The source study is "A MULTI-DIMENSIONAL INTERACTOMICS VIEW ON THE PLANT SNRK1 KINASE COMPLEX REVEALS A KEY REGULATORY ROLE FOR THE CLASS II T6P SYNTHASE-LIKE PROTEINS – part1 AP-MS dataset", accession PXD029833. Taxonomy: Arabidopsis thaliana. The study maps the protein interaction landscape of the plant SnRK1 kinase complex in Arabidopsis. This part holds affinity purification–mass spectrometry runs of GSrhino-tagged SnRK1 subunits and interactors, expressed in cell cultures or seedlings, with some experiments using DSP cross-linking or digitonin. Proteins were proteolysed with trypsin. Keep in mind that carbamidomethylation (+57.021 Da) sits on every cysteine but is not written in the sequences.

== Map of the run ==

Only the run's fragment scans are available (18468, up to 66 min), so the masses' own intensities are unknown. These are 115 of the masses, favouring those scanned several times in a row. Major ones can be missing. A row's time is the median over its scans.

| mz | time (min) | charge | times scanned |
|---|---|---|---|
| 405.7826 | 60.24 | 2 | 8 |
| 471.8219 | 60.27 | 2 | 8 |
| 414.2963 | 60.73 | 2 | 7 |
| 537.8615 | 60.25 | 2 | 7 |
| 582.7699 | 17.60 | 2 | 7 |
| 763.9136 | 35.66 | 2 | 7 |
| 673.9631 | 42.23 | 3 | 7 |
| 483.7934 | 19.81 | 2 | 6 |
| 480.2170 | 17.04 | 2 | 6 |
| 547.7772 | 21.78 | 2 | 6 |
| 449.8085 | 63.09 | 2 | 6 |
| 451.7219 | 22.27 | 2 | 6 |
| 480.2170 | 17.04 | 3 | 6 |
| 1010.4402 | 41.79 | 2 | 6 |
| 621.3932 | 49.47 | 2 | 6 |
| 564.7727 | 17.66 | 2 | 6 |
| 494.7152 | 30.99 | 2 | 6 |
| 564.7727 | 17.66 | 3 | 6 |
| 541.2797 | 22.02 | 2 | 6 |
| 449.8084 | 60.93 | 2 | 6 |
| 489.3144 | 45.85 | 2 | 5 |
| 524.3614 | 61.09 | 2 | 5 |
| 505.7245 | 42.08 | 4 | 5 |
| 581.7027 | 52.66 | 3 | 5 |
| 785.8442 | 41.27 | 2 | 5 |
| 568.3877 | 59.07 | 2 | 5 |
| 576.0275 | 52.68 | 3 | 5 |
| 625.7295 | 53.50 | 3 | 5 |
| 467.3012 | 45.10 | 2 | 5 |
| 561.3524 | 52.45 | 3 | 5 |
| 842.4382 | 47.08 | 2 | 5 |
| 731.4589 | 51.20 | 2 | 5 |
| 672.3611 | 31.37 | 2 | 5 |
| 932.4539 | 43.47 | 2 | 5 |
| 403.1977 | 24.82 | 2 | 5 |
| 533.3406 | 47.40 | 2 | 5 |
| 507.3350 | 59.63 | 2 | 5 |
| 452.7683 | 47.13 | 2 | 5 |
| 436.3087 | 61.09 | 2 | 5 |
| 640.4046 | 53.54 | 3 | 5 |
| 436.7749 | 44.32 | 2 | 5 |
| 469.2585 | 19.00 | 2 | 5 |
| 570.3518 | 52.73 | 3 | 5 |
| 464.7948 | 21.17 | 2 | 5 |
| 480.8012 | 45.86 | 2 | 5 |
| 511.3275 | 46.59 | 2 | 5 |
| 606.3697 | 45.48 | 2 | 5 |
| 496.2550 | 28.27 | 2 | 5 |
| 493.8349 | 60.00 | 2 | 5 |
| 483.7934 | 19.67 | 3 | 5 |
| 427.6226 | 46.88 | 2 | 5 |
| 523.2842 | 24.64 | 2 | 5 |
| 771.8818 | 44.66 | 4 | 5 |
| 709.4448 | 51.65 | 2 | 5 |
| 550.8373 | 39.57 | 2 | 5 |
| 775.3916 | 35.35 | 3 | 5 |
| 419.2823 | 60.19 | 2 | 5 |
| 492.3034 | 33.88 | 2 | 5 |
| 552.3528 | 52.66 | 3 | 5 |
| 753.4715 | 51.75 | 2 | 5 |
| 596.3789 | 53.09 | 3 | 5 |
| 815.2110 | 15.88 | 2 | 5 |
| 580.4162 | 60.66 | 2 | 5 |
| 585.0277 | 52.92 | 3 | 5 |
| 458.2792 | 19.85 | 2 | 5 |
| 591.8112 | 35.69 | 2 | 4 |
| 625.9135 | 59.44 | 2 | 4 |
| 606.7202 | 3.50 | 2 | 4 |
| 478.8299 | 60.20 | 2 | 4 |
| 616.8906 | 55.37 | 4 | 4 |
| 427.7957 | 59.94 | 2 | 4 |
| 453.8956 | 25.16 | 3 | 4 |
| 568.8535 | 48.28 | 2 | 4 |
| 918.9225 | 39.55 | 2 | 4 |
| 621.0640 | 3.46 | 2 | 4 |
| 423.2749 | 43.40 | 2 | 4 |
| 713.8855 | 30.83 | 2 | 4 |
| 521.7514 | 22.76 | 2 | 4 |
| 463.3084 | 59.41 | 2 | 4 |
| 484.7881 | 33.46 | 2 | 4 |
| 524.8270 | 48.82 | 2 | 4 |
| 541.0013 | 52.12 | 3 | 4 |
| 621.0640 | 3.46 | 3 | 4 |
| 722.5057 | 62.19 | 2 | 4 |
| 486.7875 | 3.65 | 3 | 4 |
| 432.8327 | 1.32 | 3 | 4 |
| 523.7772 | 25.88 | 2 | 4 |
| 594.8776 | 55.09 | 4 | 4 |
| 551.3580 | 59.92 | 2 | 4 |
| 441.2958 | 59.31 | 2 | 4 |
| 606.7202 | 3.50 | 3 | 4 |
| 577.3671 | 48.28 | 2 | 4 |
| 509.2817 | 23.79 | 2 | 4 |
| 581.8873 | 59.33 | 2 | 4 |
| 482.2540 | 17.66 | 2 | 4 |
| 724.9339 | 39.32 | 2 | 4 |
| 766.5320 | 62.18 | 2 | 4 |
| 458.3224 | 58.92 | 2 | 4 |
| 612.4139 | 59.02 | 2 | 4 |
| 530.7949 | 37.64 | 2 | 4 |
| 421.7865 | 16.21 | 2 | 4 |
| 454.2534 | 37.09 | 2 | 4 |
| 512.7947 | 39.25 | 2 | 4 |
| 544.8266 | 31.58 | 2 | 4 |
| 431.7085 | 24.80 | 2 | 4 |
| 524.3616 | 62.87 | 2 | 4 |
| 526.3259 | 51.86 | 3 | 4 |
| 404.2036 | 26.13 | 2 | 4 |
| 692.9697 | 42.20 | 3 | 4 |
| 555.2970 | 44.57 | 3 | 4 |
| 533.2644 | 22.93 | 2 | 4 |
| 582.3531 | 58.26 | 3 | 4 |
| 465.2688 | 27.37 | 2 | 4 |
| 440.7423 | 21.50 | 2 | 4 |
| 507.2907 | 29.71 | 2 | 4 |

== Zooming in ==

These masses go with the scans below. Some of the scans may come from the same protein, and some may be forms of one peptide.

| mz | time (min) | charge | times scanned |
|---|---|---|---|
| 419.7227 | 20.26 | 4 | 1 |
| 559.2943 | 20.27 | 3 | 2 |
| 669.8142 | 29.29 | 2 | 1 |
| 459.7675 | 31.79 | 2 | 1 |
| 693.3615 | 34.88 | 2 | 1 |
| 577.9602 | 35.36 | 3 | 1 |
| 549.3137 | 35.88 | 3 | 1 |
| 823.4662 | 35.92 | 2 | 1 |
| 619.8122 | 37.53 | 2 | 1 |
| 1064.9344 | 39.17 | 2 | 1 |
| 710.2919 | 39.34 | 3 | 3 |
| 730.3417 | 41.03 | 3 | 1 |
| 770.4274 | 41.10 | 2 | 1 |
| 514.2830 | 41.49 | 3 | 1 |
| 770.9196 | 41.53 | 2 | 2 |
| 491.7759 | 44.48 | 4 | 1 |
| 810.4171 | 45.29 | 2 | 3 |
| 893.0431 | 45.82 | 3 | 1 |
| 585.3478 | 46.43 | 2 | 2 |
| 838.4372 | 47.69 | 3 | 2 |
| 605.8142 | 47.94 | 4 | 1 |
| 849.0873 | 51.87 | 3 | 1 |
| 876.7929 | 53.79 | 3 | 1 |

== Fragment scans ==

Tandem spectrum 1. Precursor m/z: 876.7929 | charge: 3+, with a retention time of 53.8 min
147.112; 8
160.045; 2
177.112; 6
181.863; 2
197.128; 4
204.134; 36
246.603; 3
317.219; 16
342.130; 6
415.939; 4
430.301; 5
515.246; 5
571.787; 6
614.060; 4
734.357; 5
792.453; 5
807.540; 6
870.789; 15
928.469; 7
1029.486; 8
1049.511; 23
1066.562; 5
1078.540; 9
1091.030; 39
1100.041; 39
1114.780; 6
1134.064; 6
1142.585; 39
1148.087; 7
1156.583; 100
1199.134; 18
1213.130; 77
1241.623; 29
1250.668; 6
Ion assignments:
y1	147.112
y2	204.134
y3	317.219
y4	430.301
b9	1029.486
b9++	515.246
b10++	571.787
b16++	928.469
b18++	1049.511
b19++	1100.041
b20++	1156.583
b21++	1213.130
b22++	1241.623
y20-H2O++	1142.585
b19-H2O++	1091.030
b20-NH3++	1148.087
precursor-H2O+++	870.789
Shortlist:
1) RLGCGQVEELIEEARDELTLIGK - 90%
From: Probable NADH dehydrogenase [ubiquinone] 1 alpha subcomplex subunit 5, mitochondrial (At5g52840, Q9FLX7)

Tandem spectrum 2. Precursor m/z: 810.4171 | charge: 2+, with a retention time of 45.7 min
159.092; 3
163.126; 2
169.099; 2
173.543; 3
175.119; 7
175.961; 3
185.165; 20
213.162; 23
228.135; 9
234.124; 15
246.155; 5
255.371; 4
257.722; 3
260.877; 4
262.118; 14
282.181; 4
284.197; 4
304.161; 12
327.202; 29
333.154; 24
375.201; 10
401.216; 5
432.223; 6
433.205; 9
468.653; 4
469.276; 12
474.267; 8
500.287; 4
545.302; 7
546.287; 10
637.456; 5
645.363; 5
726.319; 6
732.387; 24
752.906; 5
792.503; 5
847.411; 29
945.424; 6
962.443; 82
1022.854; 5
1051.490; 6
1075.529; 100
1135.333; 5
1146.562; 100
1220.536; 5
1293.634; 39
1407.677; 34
Ion assignments:
y1	175.119
y2	304.161
y3	433.205
y4	546.287
y5	645.363
y6	732.387
y7	847.411
y8	962.443
y9	1075.529
y10	1146.562
y11	1293.634
y12	1407.677
b2	213.162
b3	327.202
b4	474.267
b5	545.302
y8-NH3	945.424
a2	185.165
LN internal	228.135
NF-CO internal	234.124
NF internal	262.118
NFA internal	333.154
LNF internal	375.201
Shortlist:
1) VLNFAIDDSVLEER - 99%
From: Adenylate kinase 3 (ADK2, Q9FK35)

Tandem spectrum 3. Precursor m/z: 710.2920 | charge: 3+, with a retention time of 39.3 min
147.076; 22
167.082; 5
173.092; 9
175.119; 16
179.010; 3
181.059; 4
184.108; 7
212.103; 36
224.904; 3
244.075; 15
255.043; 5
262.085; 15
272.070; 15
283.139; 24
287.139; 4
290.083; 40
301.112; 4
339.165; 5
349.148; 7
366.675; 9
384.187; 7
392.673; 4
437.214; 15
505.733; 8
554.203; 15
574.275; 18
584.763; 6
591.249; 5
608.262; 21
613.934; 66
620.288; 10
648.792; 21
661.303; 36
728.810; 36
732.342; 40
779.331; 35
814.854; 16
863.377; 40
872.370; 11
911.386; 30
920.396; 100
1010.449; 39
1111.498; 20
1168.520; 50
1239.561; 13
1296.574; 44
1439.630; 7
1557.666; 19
Ion assignments:
y1	175.119
y3	437.214
y4	574.275
y5	661.303
y6	732.342
y6++	366.675
y7	863.377
y8	1010.449
y8++	505.733
y9	1111.498
y10	1168.520
y10++	584.763
y11	1239.561
y11++	620.288
y12	1296.574
y12++	648.792
y13++	728.810
y14	1557.666
y14++	779.331
y15++	814.854
y17++	920.396
y17+++	613.934
b2	290.083
y17-H2O++	911.386
b2-H2O	272.070
b5-H2O	554.203
a2	262.085
AT internal	173.092
PN-CO internal	184.108
PN internal	212.103
PNA internal	283.139
PNAT internal	384.187
Shortlist:
1) ECPNATCGAGTFMASHFDR - 99%
From: Ubiquitin-ribosomal protein eS31y fusion protein (RPS27AB, P59232) (or a close relative)

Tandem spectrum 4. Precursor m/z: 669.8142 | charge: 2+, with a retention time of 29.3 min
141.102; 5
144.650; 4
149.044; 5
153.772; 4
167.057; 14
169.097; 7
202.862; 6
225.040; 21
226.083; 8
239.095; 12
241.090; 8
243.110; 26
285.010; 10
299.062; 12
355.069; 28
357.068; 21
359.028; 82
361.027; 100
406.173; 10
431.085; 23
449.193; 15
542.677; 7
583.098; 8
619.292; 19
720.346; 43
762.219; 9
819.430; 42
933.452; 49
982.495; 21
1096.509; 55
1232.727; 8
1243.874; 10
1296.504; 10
Ion assignments:
y3	449.193
y6	720.346
y7	819.430
y8	933.452
y9	1096.509
b2	243.110
b3	406.173
b5	619.292
b2-NH3	226.083
Shortlist:
1) NQYNVTGICNR - 99%
From: Protein MAK16 homolog (At1g23280, F4I4Q1)

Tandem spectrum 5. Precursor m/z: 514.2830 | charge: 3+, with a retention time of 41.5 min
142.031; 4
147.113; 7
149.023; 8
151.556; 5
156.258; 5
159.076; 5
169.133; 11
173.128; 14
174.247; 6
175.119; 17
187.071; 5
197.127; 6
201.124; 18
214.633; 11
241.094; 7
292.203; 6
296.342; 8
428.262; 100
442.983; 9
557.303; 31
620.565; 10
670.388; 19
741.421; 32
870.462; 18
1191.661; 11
Ion assignments:
y1	175.119
y4	428.262
y4++	214.633
y5	557.303
y6	670.388
y7	741.421
y8	870.462
b3-H2O	241.094
PV-CO internal	169.133
SI-CO internal	173.128
PV internal	197.127
SI internal	201.124
Shortlist:
1) GNSIVTVEALEPVGR - 90%
From: Probable small nuclear ribonucleoprotein G (At2g23930, O82221)

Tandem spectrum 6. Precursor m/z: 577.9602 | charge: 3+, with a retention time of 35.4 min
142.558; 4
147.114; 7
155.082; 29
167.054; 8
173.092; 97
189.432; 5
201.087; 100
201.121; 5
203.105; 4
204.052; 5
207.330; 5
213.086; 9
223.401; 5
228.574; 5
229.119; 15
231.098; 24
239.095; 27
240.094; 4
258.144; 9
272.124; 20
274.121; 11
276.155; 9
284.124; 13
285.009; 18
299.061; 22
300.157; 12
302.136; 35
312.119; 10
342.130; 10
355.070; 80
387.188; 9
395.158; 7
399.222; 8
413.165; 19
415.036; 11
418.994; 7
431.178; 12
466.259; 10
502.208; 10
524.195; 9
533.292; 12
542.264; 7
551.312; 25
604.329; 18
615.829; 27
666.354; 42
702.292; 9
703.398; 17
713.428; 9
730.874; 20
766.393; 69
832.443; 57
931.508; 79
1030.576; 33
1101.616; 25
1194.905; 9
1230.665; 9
Ion assignments:
y1	147.114
y2	276.155
y3++	203.105
y4	533.292
y5	604.329
y6	703.398
y7	832.443
y8	931.508
y8++	466.259
y9	1030.576
y10	1101.616
y10++	551.312
y11	1230.665
y11++	615.829
y12++	666.354
y13++	730.874
y14++	766.393
b2	201.087
b3	272.124
b5	502.208
b7	702.292
y2-H2O	258.144
y3-H2O	387.188
a2	173.092
ET-H2O internal	213.086
VE internal	229.119
ET internal	231.098
AET-H2O internal	284.124
EAV internal	300.157
AET internal	302.136
EAVV internal	399.222
EAET internal	431.178
Shortlist:
1) AEAETEAVVEVAKEEK - 99%
From: Probable nucleolar protein 5-2 (NOP5-2, Q9MAB3)

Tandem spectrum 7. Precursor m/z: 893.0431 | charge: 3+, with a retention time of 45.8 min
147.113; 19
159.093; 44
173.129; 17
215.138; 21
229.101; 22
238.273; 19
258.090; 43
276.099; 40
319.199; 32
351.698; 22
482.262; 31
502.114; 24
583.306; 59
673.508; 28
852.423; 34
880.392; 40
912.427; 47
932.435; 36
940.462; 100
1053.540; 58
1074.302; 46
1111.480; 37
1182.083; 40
Ion assignments:
y1	147.113
y3	319.199
y4	482.262
y5	583.306
y8	940.462
y9	1053.540
b3	276.099
b3-H2O	258.090
IT internal	215.138
imm W	159.093
Shortlist:
1) GSMIECEDNWNCQLEDITYTAK - 90%
From: Small nuclear ribonucleoprotein SmD3b (SMD3B, Q9LM92)

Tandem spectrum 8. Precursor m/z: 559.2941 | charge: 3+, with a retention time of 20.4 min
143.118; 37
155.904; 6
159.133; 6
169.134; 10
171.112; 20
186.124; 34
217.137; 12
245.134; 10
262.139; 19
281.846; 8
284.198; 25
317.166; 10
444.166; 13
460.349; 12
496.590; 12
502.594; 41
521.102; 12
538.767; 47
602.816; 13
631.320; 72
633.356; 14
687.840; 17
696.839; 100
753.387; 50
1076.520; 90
Ion assignments:
y2	262.139
y5	633.356
y10	1076.520
y10++	538.767
y11++	602.816
y12++	631.320
y13++	696.839
y14++	753.387
y14+++	502.594
b2	171.112
b3	284.198
y13-H2O++	687.840
a2	143.118
GK internal	186.124
IM-CO internal	217.137
IM internal	245.134
MGK internal	317.166
Shortlist:
1) GLIMGKPSGSDKDKDK - 90%
From: Probable histone H2A variant 3 (At1g52740, Q9C944)

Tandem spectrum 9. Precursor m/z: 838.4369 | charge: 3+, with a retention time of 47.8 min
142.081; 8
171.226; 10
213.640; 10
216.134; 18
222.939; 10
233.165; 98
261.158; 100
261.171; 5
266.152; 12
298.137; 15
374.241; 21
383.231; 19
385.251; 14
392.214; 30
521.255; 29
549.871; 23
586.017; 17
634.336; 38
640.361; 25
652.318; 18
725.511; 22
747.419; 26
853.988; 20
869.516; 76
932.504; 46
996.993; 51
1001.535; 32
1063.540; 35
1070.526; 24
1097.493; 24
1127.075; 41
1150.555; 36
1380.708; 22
Ion assignments:
y4	392.214
y5	521.255
y6	634.336
y7	747.419
y9	932.504
y10	1063.540
y11	1150.555
y19++	996.993
y20++	1070.526
y21++	1127.075
b2	261.158
b3	374.241
a2	233.165
SK internal	216.134
PEA internal	298.137
Shortlist:
1) LFLFTSKPEATQSMGQILESSAK - 90%
From: PB1 domain-containing protein (AN1_LOCUS7164, A0A654EQW2)

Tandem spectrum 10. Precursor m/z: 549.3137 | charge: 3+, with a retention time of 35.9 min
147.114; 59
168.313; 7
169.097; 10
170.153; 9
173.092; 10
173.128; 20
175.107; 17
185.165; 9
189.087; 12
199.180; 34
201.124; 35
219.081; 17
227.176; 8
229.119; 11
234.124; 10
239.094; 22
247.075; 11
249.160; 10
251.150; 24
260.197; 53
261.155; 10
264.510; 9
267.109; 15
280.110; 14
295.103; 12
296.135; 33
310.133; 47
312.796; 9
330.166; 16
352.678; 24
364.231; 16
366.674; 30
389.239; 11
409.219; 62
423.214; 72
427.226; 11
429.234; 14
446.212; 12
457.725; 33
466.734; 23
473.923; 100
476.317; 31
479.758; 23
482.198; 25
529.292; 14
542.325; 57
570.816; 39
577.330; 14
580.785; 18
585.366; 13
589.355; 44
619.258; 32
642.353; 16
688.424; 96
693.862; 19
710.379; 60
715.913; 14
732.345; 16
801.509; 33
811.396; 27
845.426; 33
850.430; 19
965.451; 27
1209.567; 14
Ion assignments:
y1	147.114
y2	260.197
y3	389.239
y5	589.355
y6	688.424
y7	801.509
y11++	577.330
y13++	710.379
y13+++	473.923
b2	227.176
b3	364.231
b8	845.426
b8++	423.214
b9++	479.758
b10++	529.292
b13++	693.862
b11-H2O++	570.816
a2	199.180
TVE internal	330.166
VTVE internal	429.234
Shortlist:
1) LLHEASGHIVTVELK - 99%
From: Small nuclear ribonucleoprotein SmD3b (SMD3B, Q9LM92)

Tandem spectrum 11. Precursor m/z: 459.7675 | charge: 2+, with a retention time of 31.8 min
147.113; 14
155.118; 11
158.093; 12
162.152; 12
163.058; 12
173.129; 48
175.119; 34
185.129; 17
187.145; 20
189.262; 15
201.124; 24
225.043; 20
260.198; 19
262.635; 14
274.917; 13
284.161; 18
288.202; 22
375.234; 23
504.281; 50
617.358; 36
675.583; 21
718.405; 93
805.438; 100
Ion assignments:
y1	175.119
y2	288.202
y3	375.234
y4	504.281
y5	617.358
y6	718.405
y7	805.438
b2	201.124
y1-NH3	158.093
b3-H2O	284.161
a2	173.129
Shortlist:
1) ISTLESIR - 50%
2) ISTLESLR - 50%
These differ only by I and L, which have the same mass.
From: LRR receptor-like serine/threonine-protein kinase RGI2 (RGI2, C0LGV1)

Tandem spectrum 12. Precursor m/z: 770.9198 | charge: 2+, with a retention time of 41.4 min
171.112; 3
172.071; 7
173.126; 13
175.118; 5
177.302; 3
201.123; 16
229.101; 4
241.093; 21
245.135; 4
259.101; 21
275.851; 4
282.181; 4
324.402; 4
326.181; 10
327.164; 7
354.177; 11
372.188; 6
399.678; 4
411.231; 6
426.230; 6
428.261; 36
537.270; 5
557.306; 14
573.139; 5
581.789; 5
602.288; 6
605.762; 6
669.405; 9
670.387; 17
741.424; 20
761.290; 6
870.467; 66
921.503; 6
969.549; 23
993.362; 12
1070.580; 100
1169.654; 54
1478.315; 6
The same neutral mass as scan 5, at another charge and at about the same time. The peaks in common include that scan's y1, y4, y5, y6, y7 and y8.
Ion assignments:
y1	175.118
y4	428.261
y5	557.306
y6	670.387
y7	741.424
y8	870.467
y10	1070.580
y11	1169.654
b2	172.071
b3	259.101
b4	372.188
y4-NH3	411.231
b3-H2O	241.093
b4-H2O	354.177
SI-CO internal	173.126
SI internal	201.123
Shortlist:
1) GNSIVTVEALEPVGR - 99%
From: Probable small nuclear ribonucleoprotein G (At2g23930, O82221)

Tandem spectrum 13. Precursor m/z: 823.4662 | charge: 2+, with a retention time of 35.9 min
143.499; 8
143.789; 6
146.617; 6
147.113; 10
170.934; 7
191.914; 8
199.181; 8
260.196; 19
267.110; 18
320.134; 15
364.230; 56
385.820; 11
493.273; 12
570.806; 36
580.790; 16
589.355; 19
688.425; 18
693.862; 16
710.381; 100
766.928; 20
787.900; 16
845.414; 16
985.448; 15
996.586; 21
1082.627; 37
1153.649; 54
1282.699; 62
The same neutral mass as scan 10, at another charge and at about the same time. Shared peaks include that scan's b3, b8, b13++, y1, y2, y5, y6 and y13++.
Ion assignments:
y1	147.113
y2	260.196
y5	589.355
y6	688.425
y10	1082.627
y11	1153.649
y12	1282.699
y13++	710.381
y14++	766.928
b3	364.230
b4	493.273
b8	845.414
b13++	693.862
b11-H2O++	570.806
a2	199.181
HE internal	267.110
Shortlist:
1) LLHEASGHIVTVELK - 99%
From: Small nuclear ribonucleoprotein SmD3b (SMD3B, Q9LM92)

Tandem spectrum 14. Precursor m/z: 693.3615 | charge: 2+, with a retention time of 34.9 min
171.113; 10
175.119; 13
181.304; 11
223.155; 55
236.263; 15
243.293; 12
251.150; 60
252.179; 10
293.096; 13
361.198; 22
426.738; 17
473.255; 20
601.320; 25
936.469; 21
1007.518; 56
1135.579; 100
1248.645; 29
Ion assignments:
y1	175.119
y5	601.320
y8	936.469
y9	1007.518
y10	1135.579
y11	1248.645
b2	251.150
b3-H2O	361.198
a2	223.155
Shortlist:
1) HLQASTFPSIER - 99%
From: Nuclear pore complex protein NUP54 (NUP54, Q8GYF7)

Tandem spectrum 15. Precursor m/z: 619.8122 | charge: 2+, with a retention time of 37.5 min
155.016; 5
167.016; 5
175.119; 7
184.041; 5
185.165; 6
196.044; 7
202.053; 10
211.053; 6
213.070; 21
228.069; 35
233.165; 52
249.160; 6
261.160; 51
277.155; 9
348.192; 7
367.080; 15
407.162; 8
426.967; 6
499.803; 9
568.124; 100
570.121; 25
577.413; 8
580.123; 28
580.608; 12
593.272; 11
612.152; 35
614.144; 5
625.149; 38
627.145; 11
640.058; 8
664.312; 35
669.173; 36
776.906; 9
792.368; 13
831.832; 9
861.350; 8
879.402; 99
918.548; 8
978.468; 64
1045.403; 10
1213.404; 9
Ion assignments:
y1	175.119
y5	593.272
y6	664.312
y7	792.368
y8	879.402
y9	978.468
b2	261.160
a2	233.165
Shortlist:
1) FLVSQAMSEAR - 99%
From: hypothetical protein (AT9943_LOCUS644, A0A7G2DR37)

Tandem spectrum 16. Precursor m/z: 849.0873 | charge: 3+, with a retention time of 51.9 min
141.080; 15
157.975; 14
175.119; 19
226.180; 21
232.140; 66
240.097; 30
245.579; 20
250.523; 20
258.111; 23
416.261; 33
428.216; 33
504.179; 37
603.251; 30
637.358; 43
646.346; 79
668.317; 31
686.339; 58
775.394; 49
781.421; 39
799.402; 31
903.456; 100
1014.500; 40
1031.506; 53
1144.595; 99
Ion assignments:
y1	175.119
y2	232.140
y4	416.261
y6	646.346
y7	775.394
y8	903.456
y9	1031.506
y10	1144.595
b6	686.339
b6-H2O	668.317
EQ-H2O internal	240.097
EQ internal	258.111
DMQE internal	504.179
Shortlist:
1) IDEQSLIDMQEVLQQETEAIGR - 90%
From: Nuclear pore complex protein NUP54 (NUP54, Q8GYF7)

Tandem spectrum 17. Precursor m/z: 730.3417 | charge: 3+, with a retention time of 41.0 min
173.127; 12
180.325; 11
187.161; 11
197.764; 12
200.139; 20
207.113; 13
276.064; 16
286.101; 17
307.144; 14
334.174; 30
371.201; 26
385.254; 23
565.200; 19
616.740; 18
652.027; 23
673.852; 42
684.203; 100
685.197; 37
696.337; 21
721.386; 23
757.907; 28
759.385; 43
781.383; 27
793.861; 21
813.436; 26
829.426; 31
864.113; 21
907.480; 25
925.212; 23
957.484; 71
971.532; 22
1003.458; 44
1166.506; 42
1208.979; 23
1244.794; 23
Ion assignments:
y3	371.201
y6	781.383
y12++	793.861
y15++	957.484
b2	276.064
b6	759.385
b8	1003.458
b9	1166.506
Shortlist:
1) DCTLLREDYLECLHHSK - 90%
From: NADH dehydrogenase [ubiquinone] iron-sulfur protein 5-A (At2g47690, O82238) (or a close relative)

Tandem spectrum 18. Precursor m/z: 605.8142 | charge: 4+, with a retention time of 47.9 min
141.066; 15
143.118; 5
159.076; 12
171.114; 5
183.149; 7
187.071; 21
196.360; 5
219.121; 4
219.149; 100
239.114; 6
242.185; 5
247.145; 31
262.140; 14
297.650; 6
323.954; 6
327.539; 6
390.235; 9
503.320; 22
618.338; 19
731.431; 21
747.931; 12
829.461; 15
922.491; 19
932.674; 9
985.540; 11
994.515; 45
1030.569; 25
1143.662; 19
Ion assignments:
y2	262.140
y3	390.235
y4	503.320
y5	618.338
y6	731.431
y9	1030.569
y10	1143.662
y13++	747.931
y14++	829.461
y16++	922.491
y18++	994.515
b2	247.145
a2	219.149
VA-CO internal	143.118
AD-CO internal	159.076
VA internal	171.114
AD internal	187.071
TH internal	239.114
LK internal	242.185
Shortlist:
1) FVADGSGEYTHLLGLELDLKDK - 99%
From: Peroxiredoxin-2B (PRXIIB, Q9XEX2) (or a close relative)

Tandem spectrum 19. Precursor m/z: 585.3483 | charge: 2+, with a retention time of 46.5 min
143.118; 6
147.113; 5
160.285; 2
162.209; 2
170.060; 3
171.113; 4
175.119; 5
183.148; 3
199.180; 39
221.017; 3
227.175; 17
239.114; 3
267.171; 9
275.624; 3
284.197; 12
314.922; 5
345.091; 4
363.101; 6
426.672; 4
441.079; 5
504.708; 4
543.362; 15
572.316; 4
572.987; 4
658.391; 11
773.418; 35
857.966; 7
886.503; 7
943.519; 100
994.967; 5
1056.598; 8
Ion assignments:
y1	175.119
y5	543.362
y6	658.391
y7	773.418
y8	886.503
y9	943.519
y10	1056.598
b2	227.175
b3	284.197
a2	199.180
LG-CO internal	143.118
LG internal	171.113
Shortlist:
1) LLGLDDALALR - 99%
From: PB1 domain-containing protein (AN1_LOCUS7164, A0A654EQW2)

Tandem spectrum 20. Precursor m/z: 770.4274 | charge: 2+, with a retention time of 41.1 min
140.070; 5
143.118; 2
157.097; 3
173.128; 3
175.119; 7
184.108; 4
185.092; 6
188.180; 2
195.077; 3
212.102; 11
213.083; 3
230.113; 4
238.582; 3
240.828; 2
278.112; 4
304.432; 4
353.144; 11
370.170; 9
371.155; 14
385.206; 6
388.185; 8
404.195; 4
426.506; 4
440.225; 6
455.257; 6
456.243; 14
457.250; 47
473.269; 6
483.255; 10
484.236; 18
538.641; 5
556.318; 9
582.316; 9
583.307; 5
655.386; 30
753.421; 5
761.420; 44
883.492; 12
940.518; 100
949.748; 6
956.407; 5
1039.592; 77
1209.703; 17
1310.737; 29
Ion assignments:
y1	175.119
y4	457.250
y5	556.318
y6	655.386
y8	883.492
y9	940.518
y10	1039.592
y13	1310.737
b2	230.113
b4	388.185
y4-NH3	440.225
b2-H2O	212.102
b2-NH3	213.083
b4-H2O	370.170
b4-NH3	371.155
b5-H2O	483.255
b5-NH3	484.236
b6-NH3	583.307
precursor-H2O++	761.420
VG internal	157.097
VGLD internal	385.206
Shortlist:
1) QTTGIVGLDVVPNAR - 99%
From: Probable NADH dehydrogenase [ubiquinone] 1 alpha subcomplex subunit 5, mitochondrial (At5g52840, Q9FLX7)

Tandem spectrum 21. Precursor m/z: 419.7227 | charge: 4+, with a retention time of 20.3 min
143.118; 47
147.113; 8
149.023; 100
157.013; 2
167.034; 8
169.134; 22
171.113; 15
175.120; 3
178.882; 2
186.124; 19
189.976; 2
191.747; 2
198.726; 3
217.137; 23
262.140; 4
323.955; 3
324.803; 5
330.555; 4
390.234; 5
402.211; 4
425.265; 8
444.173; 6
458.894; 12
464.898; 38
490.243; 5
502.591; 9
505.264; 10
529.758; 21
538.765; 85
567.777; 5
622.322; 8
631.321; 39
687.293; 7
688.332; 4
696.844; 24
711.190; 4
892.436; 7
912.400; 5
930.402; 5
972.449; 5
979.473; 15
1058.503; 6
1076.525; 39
Same neutral mass as scan 8, at another charge and at about the same time. The peaks in common include scan 8's b2, y2, y10, y10++, y12++, y13++ and y14+++.
Ion assignments:
y1	147.113
y2	262.140
y3	390.234
y4	505.264
y8	892.436
y9	979.473
y9++	490.243
y10	1076.525
y10++	538.765
y11+++	402.211
y12++	631.321
y13++	696.844
y13+++	464.898
y14+++	502.591
b2	171.113
y10-H2O	1058.503
y10-H2O++	529.758
y12-H2O++	622.322
y13-NH3++	688.332
a2	143.118
GK internal	186.124
PSGSD internal	444.173
Shortlist:
1) GLIMGKPSGSDKDKDK - 99%
From: Probable histone H2A variant 3 (At1g52740, Q9C944)

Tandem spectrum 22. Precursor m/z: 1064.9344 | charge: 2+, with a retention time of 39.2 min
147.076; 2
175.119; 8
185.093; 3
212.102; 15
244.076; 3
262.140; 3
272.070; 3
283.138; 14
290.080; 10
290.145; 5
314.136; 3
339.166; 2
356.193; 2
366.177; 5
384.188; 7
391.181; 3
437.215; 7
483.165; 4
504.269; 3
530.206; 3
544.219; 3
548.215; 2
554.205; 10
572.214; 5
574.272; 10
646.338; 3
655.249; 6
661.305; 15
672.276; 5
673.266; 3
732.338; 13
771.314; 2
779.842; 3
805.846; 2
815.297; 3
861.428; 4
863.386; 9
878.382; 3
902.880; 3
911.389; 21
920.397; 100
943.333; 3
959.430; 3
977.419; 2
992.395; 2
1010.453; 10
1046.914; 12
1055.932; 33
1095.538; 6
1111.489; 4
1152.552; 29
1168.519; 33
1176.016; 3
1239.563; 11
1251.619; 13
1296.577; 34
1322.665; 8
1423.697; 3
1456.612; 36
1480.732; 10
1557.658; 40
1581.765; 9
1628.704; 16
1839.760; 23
The same neutral mass as scan 3, in a different charge state and at about the same time. Recurring here: scan 3's y7, y8, y9, y10, y11, y12, y14 and y17++.
Ion assignments:
y1	175.119
y2	290.145
y3	437.215
y4	574.272
y5	661.305
y6	732.338
y7	863.386
y8	1010.453
y9	1111.489
y10	1168.519
y11	1239.563
y12	1296.577
y13	1456.612
y14	1557.658
y15	1628.704
y17++	920.397
b2	290.080
b5	572.214
b6	673.266
y15-H2O++	805.846
y17-H2O++	911.389
b2-H2O	272.070
b4-H2O	483.165
b5-H2O	554.205
b6-H2O	655.249
b9-H2O	943.333
a5	544.219
precursor-H2O++	1055.932
PN internal	212.102
PNA internal	283.138
PNAT internal	384.188
Shortlist:
1) ECPNATCGAGTFMASHFDR - 99%
From: Ubiquitin-ribosomal protein eS31y fusion protein (RPS27AB, P59232) (or a close relative)

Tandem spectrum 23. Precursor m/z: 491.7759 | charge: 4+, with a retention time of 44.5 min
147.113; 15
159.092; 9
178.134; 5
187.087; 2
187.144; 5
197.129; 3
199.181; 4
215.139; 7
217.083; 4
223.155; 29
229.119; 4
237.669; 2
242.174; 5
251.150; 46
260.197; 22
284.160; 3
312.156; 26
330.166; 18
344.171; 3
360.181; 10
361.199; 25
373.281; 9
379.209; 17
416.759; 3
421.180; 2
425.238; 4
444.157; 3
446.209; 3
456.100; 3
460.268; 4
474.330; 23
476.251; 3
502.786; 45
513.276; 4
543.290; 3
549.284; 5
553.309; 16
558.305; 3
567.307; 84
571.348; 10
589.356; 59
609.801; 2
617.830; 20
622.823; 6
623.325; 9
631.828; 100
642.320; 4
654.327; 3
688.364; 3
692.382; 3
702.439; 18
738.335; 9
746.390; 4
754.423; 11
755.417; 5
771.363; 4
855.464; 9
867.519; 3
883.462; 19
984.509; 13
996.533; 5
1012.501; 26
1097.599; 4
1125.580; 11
Ion assignments:
y1	147.113
y2	260.197
y3	373.281
y3++	187.144
y4	474.330
y4++	237.669
y5	589.356
y6	702.439
b2	251.150
b3	379.209
b7++	416.759
b9++	502.786
b10++	567.307
b11++	631.828
b12++	688.364
y5-H2O	571.348
y12-H2O++	692.382
b3-H2O	361.199
b10-H2O++	558.305
b11-H2O++	622.823
a2	223.155
TL-H2O internal	197.129
TL internal	215.139
DT internal	217.083
LD internal	229.119
LDT-H2O internal	312.156
LDT internal	330.166
b11-H2O++ M+1	623.325
Shortlist:
1) HLQLAIRGDEELDTLIK - 99%
From: Probable histone H2A variant 3 (At1g52740, Q9C944) (or a close relative)

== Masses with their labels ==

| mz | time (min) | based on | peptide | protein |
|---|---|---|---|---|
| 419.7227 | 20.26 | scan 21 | GLIMGKPSGSDKDKDK | At1g52740 |
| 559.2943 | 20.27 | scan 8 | GLIMGKPSGSDKDKDK | At1g52740 |
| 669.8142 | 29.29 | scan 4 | NQYNVTGICNR | Protein MAK16 homolog (F4I4Q1) |
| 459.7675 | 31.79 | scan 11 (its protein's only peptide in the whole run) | ISTLESIR (I or L uncertain) | RGI2 (rests on one peptide) |
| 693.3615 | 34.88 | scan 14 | HLQASTFPSIER | NUP54 |
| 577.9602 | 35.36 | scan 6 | AEAETEAVVEVAKEEK | NOP5-2 |
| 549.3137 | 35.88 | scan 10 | LLHEASGHIVTVELK | SMD3B |
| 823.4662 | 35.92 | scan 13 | LLHEASGHIVTVELK | SMD3B |
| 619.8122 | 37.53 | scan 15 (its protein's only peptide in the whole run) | FLVSQAMSEAR | hypothetical protein (A0A7G2DR37) (rests on one peptide) |
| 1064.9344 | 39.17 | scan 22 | ECPNATCGAGTFMASHFDR | RPS27AB (or a close relative) |
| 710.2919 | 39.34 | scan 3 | ECPNATCGAGTFMASHFDR | RPS27AB (or a close relative) |
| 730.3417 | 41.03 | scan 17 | DCTLLREDYLECLHHSK | At2g47690 (or a close relative) |
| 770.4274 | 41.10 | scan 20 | QTTGIVGLDVVPNAR | At5g52840 |
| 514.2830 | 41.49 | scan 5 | GNSIVTVEALEPVGR | At2g23930 |
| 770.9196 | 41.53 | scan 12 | GNSIVTVEALEPVGR | At2g23930 |
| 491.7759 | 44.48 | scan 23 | HLQLAIRGDEELDTLIK | At1g52740 (or a close relative) |
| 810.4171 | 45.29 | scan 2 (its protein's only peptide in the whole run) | VLNFAIDDSVLEER | ADK2 (rests on one peptide) |
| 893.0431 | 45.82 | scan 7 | GSMIECEDNWNCQLEDITYTAK | SMD3B |
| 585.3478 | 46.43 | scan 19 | LLGLDDALALR | PB1 domain-containing protein (A0A654EQW2) |
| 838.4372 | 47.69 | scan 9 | LFLFTSKPEATQSMGQILESSAK | PB1 domain-containing protein (A0A654EQW2) |
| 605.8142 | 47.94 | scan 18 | FVADGSGEYTHLLGLELDLKDK | PRXIIB (or a close relative) |
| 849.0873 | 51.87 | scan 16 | IDEQSLIDMQEVLQQETEAIGR | NUP54 |
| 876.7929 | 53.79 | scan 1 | RLGCGQVEELIEEARDELTLIGK | At5g52840 |

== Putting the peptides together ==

- Scans 1 and 20: 2 peptides of Probable NADH dehydrogenase [ubiquinone] 1 alpha subcomplex subunit 5, mitochondrial (At5g52840, Q9FLX7). These scans cover residues 16-30 and 80-102 of its 169 residues.
- Scans 7, 10 and 13: 2 peptides of Small nuclear ribonucleoprotein SmD3b (SMD3B, Q9LM92). These scans cover residues 11-25 and 32-53 of its 131 residues.
- Scans 8, 21 and 23: 2 peptides of Probable histone H2A variant 3 (At1g52740, Q9C944). These scans cover residues 8-23 and 95-111 of its 134 residues. 1 of the peptides could also come from a close relative.
- Scans 9 and 19: 2 peptides of PB1 domain-containing protein (AN1_LOCUS7164, A0A654EQW2). These scans cover residues 176-198 and 227-237 of its 720 residues.
- Scans 14 and 16: 2 peptides of Nuclear pore complex protein NUP54 (NUP54, Q8GYF7). These scans cover residues 231-242 and 330-351 of its 377 residues.